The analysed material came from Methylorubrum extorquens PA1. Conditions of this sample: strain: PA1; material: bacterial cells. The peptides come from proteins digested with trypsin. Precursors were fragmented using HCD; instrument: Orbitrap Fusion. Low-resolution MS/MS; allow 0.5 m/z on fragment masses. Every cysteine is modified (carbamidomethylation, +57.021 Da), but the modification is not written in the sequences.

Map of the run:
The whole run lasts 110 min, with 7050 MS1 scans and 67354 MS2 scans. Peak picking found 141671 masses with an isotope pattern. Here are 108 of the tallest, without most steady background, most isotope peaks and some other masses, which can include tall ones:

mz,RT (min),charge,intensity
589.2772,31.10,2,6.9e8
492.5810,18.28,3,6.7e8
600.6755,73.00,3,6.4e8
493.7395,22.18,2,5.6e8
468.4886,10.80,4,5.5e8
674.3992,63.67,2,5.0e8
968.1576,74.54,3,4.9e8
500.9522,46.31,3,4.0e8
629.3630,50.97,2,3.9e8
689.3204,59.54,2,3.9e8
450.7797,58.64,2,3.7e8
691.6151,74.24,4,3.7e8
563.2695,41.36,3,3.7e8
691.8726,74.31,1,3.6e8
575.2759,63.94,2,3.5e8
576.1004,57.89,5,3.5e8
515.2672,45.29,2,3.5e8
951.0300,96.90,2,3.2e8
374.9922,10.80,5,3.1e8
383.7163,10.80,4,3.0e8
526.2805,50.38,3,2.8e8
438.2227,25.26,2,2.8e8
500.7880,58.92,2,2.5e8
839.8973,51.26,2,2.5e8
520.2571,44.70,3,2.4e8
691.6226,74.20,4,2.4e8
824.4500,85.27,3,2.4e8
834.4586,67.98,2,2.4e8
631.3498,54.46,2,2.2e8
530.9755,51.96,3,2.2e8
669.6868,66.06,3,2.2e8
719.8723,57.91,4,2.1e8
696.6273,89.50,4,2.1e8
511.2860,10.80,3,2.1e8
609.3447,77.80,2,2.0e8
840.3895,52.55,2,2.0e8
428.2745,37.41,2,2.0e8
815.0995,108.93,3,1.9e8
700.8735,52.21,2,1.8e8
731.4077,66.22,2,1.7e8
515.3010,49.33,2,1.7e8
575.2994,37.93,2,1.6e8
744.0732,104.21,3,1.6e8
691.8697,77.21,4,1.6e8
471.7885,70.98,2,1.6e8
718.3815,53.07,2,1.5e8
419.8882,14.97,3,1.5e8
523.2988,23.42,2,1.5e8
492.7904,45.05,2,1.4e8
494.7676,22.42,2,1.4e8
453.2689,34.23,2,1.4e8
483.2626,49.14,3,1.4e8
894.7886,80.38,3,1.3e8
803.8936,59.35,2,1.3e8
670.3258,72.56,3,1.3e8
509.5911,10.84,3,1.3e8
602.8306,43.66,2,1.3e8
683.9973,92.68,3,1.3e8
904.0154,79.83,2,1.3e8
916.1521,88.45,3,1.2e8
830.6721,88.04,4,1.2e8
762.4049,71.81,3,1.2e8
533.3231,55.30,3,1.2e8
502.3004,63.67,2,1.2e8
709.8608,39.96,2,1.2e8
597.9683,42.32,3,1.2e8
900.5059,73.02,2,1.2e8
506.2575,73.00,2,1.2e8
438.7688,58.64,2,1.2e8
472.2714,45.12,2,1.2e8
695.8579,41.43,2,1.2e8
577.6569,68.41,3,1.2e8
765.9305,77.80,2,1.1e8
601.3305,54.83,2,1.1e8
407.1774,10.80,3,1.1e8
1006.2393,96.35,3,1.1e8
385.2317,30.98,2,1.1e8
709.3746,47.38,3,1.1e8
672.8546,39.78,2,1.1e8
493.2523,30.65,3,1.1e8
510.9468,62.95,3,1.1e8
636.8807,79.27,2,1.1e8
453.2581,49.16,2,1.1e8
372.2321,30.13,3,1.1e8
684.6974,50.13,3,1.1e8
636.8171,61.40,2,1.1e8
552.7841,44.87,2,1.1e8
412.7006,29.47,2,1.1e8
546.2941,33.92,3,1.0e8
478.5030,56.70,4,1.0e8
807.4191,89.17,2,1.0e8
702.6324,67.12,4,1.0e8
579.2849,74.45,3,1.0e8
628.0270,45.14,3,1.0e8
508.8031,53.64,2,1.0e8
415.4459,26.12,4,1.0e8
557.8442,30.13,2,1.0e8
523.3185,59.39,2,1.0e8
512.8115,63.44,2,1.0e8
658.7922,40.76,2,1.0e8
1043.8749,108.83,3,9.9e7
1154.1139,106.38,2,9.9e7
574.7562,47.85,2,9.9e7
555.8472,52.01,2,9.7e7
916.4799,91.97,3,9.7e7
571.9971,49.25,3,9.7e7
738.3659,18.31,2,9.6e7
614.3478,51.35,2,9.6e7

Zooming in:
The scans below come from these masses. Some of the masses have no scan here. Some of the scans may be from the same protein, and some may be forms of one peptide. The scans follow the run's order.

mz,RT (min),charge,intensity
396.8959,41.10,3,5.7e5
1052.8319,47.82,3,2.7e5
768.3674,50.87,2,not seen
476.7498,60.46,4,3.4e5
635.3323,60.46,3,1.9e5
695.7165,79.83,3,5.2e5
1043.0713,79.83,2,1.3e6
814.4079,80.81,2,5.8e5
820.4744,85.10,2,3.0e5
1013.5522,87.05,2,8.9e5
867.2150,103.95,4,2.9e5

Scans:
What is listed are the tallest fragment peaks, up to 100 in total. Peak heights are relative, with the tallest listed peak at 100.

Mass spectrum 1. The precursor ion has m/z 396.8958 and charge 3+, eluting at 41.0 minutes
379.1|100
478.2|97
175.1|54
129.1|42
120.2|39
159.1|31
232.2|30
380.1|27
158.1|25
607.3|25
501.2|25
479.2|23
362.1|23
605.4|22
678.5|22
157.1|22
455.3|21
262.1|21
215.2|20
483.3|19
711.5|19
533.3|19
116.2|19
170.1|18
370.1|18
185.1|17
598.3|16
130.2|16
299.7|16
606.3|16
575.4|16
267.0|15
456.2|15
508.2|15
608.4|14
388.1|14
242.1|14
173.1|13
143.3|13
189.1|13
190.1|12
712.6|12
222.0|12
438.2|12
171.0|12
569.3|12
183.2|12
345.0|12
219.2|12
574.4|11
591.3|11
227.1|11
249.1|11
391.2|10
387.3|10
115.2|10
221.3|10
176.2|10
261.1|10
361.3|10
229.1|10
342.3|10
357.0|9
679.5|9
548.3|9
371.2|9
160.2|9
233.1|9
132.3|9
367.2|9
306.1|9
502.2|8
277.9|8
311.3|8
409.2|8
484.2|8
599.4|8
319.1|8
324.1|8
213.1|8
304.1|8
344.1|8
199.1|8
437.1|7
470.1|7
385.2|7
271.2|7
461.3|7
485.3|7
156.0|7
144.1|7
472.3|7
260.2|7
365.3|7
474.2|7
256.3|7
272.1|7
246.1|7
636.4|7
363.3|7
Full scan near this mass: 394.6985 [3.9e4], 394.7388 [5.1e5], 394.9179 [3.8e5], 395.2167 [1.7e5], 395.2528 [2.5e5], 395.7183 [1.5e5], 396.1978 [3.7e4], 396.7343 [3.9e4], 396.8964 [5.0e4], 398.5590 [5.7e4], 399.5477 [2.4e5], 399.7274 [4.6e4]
Peak assignments:
ion	m/z
y1 +R	175.1
y2 +G	232.2
y3 +F	379.1
y4 +V	478.2
y5 +L	591.3
y9(2+)	474.2
b2 +LK	242.1
b5 +SGD	501.2
b6 +P	598.3
b6(2+)	299.7
b7 +L	711.5
y1-H2O	157.1
y1-NH3	158.1
y3-NH3	362.1
y4-NH3	461.3
F immonium	120.2
y3-NH3 13C	363.3
y3 13C	380.1
b5 13C	502.2
b6 13C	599.4
Likeliest peptide: LKSGDPLVFGR, confident, 99%

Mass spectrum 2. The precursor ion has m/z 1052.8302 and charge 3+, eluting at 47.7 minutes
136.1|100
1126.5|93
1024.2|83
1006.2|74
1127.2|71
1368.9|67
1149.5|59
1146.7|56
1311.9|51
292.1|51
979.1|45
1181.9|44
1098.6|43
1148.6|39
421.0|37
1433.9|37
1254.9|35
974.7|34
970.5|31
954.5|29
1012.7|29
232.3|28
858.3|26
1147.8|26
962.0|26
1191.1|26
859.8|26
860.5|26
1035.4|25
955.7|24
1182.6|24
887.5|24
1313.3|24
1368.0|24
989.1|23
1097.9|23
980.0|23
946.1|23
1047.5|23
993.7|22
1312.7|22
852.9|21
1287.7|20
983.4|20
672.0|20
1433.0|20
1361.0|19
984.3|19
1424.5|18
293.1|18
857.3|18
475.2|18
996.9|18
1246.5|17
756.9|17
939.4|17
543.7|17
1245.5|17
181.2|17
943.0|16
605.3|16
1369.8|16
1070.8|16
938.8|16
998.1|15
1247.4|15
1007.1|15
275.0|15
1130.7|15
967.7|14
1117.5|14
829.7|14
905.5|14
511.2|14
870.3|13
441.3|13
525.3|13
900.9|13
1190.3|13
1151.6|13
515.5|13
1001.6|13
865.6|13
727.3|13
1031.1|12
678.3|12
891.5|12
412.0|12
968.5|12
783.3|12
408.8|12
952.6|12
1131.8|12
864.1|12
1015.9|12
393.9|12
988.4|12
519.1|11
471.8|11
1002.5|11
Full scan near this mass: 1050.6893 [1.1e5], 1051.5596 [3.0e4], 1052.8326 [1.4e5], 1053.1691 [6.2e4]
Peak assignments:
ion	m/z
y2 +GR	232.3
y8	954.5
y10 +Q[Deamidated]V	1182.6
y14(2+)	783.3
y16(2+) +PG	860.5
y17(2+) +R	938.8
y18(2+) +T	989.1
y21(2+) +GFA	1126.5
y23(2+) +QQ	1254.9
y24(2+) +D	1311.9
y25(2+) +I	1368.9
b2 +YQ	292.1
b3 +E	421.0
b7	905.5
b18-H2O(2+)	979.1
Y immonium	136.1
Likeliest peptide: YQEIDQQGFATRPGPTQGQ[Deamidated]VTSNYQEGR, possible, 40% / YQEIDQQGFATRPGPTQ[Deamidated]GQVTSNYQEGR, unlikely, 30% / YQEIDQQGFATRPGPTQGQVTSN[Deamidated]YQEGR, unlikely, 10%

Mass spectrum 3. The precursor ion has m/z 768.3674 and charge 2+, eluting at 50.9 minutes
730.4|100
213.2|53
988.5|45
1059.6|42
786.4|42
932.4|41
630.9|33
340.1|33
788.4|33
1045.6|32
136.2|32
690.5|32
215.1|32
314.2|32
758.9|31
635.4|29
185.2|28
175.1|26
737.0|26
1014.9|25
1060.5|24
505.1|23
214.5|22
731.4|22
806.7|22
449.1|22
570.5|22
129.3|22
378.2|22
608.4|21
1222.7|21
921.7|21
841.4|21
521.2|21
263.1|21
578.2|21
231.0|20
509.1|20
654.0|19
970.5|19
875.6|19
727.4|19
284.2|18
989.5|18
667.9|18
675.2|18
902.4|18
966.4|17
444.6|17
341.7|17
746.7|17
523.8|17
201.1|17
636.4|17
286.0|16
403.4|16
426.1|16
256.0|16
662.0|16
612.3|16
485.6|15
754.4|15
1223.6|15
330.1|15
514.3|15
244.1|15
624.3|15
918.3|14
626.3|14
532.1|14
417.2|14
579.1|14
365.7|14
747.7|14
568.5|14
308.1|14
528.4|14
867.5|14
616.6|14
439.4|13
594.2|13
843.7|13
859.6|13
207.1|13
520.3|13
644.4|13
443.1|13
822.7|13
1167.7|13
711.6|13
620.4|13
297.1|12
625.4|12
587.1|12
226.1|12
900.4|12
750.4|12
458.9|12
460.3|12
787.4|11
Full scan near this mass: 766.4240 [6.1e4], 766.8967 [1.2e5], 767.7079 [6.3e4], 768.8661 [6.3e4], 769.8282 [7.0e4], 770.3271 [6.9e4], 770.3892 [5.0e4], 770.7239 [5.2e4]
Peak assignments:
ion	m/z
y1 +R	175.1
y3 +EL	417.2
y6 +PSE	730.4
y6(2+)	365.7
y8 +EE	988.5
y9 +A	1059.6
y10 +Y	1222.7
b2 +VD	215.1
b3 +V	314.2
y8-H2O	970.5
b7-H2O	788.4
a5	520.3
prec-H2O(2+)	758.9
Y immonium	136.2
y6 13C	731.4
y8 13C	989.5
y9 13C	1060.5
y10 13C	1223.6
Likeliest peptide: VDVYAEEPSEELR, confident, 99%

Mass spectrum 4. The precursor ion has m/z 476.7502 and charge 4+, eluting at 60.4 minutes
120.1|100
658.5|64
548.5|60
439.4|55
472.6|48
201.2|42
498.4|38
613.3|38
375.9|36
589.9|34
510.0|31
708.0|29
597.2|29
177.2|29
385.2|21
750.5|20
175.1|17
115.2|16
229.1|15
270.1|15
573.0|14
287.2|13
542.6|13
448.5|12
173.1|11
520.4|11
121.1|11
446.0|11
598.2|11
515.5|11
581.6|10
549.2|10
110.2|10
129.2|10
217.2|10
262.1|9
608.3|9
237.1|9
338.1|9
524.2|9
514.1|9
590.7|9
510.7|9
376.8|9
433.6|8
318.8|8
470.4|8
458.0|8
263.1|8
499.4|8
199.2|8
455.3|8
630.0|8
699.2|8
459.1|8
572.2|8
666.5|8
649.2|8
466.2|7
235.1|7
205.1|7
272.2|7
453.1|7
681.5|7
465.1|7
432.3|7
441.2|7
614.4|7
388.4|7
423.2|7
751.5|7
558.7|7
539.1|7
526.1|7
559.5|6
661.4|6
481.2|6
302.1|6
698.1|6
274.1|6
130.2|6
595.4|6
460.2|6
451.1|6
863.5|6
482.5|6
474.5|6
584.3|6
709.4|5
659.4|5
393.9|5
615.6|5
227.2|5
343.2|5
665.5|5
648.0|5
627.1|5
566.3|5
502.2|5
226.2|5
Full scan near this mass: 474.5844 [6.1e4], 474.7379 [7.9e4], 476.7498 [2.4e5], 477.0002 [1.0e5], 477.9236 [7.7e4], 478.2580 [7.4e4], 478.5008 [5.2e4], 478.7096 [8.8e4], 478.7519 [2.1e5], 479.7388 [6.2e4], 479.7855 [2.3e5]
Peak assignments:
ion	m/z
y1 +R	175.1
y3 +PL	385.2
y4 +L	498.4
y5 +D	613.3
y6 +H	750.5
y6(2+)	375.9
y7 +L	863.5
y10(2+) +NNS	589.9
y11(2+) +H	658.5
y11(3+)	439.4
y12(2+) +V	708.0
y13(3+) +I	510.0
y14(3+) +D	548.5
b2 +GG	115.2
b3 +F	262.1
y5-H2O	595.4
H immonium	110.2
F immonium	120.1
y4 13C	499.4
y5 13C	614.4
y6 13C	751.5
Likeliest peptide: GGFDIVHNNSLHDLPLR, confident, 99%

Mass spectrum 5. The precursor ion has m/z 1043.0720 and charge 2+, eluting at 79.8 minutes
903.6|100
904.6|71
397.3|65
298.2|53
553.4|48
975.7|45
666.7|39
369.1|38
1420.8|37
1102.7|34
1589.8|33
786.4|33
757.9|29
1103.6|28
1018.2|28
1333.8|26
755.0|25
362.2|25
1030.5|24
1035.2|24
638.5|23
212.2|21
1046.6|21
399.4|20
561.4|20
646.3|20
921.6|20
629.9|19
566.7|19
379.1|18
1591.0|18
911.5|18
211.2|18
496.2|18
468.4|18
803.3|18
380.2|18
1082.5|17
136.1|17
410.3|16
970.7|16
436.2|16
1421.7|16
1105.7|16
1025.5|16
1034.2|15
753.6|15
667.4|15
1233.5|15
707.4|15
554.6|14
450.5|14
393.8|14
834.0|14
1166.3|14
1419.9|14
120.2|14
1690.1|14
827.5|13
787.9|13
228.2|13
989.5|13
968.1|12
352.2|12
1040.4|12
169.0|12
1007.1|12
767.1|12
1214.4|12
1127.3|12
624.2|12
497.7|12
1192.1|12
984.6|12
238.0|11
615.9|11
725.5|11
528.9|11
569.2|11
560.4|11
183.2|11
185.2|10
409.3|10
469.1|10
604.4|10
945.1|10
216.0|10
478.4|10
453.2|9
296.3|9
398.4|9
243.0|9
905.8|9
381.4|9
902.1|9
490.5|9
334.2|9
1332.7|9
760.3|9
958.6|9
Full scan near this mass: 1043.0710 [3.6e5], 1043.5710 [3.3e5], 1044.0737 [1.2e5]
Peak assignments:
ion	m/z
y5	560.4
y6 +F	707.4
y8 +PV	903.6
y11 +GAA	1102.7
y13 +TE	1332.7
y14 +S	1419.9
y15(2+) +I	767.1
y16 +G	1589.8
b2 +SP	185.2
b3 +L	298.2
b4 +V	397.3
b5 +V	496.2
b6 +G	553.4
b7 +I	666.7
b8 +S	753.6
y16-H2O(2+)	786.4
b5-H2O	478.4
a5	468.4
a7	638.5
a8	725.5
prec-H2O(2+)	1034.2
F immonium	120.2
b4 13C	398.4
b6 13C	554.6
y8 13C	904.6
y11 13C	1103.6
y16 13C	1591.0
Likeliest peptide: SPLVVGISTEGAAPVFGQTVR, confident, 99%

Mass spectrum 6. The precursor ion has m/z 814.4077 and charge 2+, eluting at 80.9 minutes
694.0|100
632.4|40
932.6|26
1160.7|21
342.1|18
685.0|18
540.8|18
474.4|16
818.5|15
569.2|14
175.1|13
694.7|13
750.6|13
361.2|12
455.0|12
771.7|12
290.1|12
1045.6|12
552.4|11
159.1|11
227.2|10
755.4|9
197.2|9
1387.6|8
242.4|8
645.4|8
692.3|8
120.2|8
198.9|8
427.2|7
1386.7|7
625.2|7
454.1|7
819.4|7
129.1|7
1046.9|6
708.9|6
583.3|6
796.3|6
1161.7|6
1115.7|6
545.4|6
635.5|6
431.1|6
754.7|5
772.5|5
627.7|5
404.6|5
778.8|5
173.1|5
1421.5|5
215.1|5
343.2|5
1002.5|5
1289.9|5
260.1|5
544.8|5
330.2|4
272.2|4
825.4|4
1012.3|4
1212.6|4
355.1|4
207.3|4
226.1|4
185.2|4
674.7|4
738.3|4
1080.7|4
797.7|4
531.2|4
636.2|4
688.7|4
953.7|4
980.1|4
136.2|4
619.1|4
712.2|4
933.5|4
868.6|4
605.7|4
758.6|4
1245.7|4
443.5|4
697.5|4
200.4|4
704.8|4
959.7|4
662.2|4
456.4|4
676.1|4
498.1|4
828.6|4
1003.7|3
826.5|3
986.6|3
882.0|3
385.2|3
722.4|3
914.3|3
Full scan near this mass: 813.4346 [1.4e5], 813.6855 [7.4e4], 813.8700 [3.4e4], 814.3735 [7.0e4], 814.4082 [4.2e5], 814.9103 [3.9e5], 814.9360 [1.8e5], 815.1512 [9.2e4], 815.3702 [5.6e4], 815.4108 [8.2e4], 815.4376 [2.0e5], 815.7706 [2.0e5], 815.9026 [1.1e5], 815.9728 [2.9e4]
Peak assignments:
ion	m/z
y1 +R	175.1
y2 +D	290.1
y3 +A	361.2
y4 +L	474.4
y5 +A	545.4
y6 +S	632.4
y7 +W	818.5
y8 +N	932.6
y9 +L	1045.6
y10 +D	1160.7
y11(2+) +E	645.4
y12 +P	1386.7
y12(2+)	694.0
y13(2+) +L	750.6
b2 +GA	129.1
b3 +L	242.4
b6 +PED	583.3
y2-H2O	272.2
y4-H2O	456.4
y12-H2O(2+)	685.0
W immonium	159.1
y7 13C	819.4
y8 13C	933.5
y10 13C	1161.7
Likeliest peptide: GALPEDLNWSALADR, confident, 99%

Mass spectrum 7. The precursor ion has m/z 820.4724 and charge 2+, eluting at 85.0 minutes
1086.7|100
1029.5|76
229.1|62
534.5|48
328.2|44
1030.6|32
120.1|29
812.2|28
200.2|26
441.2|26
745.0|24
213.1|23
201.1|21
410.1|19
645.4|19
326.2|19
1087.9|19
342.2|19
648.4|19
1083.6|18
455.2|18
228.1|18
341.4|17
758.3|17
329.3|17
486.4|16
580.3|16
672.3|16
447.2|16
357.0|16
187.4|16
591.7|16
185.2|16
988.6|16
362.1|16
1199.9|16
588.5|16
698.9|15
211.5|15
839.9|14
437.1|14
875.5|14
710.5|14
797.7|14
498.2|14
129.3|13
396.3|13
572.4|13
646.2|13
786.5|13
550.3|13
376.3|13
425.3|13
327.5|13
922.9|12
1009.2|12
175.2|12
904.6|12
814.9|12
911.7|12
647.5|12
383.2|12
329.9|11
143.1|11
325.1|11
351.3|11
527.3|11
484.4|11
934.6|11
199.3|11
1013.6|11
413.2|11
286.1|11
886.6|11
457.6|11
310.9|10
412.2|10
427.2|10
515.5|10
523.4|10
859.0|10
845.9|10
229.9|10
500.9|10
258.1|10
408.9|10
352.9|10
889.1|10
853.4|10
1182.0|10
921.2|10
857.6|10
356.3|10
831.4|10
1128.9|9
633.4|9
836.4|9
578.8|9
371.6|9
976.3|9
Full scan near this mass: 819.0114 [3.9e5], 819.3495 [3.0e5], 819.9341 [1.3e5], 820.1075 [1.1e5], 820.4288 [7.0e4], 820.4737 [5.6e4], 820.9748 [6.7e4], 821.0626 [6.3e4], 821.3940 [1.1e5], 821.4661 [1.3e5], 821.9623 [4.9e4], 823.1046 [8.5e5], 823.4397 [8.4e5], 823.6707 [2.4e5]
Peak assignments:
ion	m/z
y1 +R	175.2
y5	447.2
y6 +S	534.5
y9 +ALL	831.4
y11 +PT	1029.5
y11(2+)	515.5
y12 +G	1086.7
b2 +VE	229.1
b3 +V	328.2
b4 +L	441.2
a4	413.2
y11 13C	1030.6
Likeliest peptide: VEVLLGPTALLSGGTGR, confident, 99%

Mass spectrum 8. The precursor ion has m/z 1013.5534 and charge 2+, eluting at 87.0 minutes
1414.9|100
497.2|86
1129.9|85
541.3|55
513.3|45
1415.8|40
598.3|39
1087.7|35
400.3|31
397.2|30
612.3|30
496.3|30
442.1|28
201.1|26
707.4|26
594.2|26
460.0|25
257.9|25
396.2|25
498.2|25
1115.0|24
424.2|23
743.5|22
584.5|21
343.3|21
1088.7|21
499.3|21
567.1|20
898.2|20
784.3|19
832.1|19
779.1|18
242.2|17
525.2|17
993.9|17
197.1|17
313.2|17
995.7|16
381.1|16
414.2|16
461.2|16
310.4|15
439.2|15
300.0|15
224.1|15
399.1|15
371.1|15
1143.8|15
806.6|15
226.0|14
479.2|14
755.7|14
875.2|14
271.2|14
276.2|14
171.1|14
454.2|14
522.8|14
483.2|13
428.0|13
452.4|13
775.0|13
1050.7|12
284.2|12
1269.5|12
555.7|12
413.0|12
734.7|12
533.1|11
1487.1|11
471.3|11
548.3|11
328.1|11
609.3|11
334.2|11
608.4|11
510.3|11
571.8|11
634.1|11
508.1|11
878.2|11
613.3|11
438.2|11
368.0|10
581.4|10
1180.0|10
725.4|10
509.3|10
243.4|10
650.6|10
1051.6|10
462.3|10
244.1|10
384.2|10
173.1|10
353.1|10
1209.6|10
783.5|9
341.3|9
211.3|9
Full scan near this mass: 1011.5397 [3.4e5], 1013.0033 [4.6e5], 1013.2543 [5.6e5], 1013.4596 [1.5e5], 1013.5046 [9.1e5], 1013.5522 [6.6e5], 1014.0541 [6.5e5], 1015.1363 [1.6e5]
Peak assignments:
ion	m/z
y2 +TR	276.2
y5 +FNA	608.4
y6 +V	707.4
y10	1087.7
y13 +PET	1414.9
y14(2+) +A	743.5
b2 +AV	171.1
b3 +A	242.2
b4 +E	371.1
b6 +GL	541.3
b7 +A	612.3
b3-H2O	224.1
b4-H2O	353.1
a4	343.3
a5	400.3
a6	513.3
a7	584.5
b7 13C	613.3
y10 13C	1088.7
y13 13C	1415.8
Likeliest peptide: AVAEGLAPETPALVVFNATR, confident, 99%

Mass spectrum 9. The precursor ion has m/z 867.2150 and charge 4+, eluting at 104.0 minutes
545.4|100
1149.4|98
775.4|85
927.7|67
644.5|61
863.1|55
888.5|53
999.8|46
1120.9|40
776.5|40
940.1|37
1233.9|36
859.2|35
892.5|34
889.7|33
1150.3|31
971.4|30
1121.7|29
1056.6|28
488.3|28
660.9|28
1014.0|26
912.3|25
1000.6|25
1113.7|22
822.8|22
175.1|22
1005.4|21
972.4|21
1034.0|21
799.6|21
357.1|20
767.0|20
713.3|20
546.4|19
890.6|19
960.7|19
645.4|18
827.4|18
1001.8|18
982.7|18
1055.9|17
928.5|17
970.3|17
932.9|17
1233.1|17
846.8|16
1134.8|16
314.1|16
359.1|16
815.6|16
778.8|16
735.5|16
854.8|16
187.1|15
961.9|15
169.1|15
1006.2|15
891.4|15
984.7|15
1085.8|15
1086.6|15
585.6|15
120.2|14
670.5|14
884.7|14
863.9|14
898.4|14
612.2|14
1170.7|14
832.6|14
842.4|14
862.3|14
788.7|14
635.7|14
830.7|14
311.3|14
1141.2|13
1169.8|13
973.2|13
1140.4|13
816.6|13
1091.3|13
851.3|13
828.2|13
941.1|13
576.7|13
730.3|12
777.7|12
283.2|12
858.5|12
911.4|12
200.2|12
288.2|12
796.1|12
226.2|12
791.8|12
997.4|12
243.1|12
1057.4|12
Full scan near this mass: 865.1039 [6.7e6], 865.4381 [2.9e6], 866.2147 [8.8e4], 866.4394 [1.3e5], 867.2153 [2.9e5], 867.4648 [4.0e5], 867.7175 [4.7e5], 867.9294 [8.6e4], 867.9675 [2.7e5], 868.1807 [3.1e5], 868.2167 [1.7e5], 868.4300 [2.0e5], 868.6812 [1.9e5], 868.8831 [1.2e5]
Peak assignments:
ion	m/z
y1 +R	175.1
y2 +L	288.2
y4 +EA	488.3
y5 +G	545.4
y6 +V	644.5
y7 +M	775.4
y8 +L	888.5
y11 +PAL	1169.8
y22(2+)	1134.8
b2 +AK	200.2
b7	670.5
b19(2+)	927.7
b21(2+) +SG	999.8
b23(2+) +LE	1120.9
b24(2+) +G	1149.4
b26(2+) +PA	1233.1
prec-H2O(4+)	863.1
y5 13C	546.4
y6 13C	645.4
y7 13C	776.5
y8 13C	889.7
Likeliest peptide: AKQATVAGTAADLAERVEASGLEGPALLMVGEALR, confident, 99%

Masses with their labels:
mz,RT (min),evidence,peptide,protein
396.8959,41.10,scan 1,LKSGDPLVFGR,cobA
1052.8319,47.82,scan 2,YQEIDQQGFATRPGPTQGQ[Deamidated]VTSNYQEGR (site uncertain),TonB-dependent receptor (A0A1S1P6B5)
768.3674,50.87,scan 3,VDVYAEEPSEELR,cobA
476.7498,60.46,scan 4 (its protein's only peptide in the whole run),GGFDIVHNNSLHDLPLR,Putative glycosyl transferase (A0A2N9AVW2) (rests on one peptide)
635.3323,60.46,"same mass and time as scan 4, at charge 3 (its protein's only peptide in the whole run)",GGFDIVHNNSLHDLPLR,Putative glycosyl transferase (A0A2N9AVW2) (rests on one peptide)
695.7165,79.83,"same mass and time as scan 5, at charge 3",SPLVVGISTEGAAPVFGQTVR,cobA
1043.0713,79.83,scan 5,SPLVVGISTEGAAPVFGQTVR,cobA
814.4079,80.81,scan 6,GALPEDLNWSALADR,cobA
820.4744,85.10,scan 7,VEVLLGPTALLSGGTGR,TonB-dependent receptor (A0A1S1P6B5)
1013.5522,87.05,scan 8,AVAEGLAPETPALVVFNATR,cobA
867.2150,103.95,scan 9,AKQATVAGTAADLAERVEASGLEGPALLMVGEALR,cobA

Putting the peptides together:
- Scans 1, 3, 5, 6, 8 and 9: 6 peptides of Uroporphyrinogen-III C-methyltransferase (cobA, A0AAX3WBM1, Methylorubrum extorquens). These scans cover residues 54-66, 139-159, 315-325, 379-393 and 413-467 of its 485 residues.
- Scans 2 and 7: 2 peptides of TonB-dependent receptor (BK022_09520, A0A1S1P6B5, Methylorubrum extorquens). These scans cover residues 265-281 and 573-600 of its 840 residues.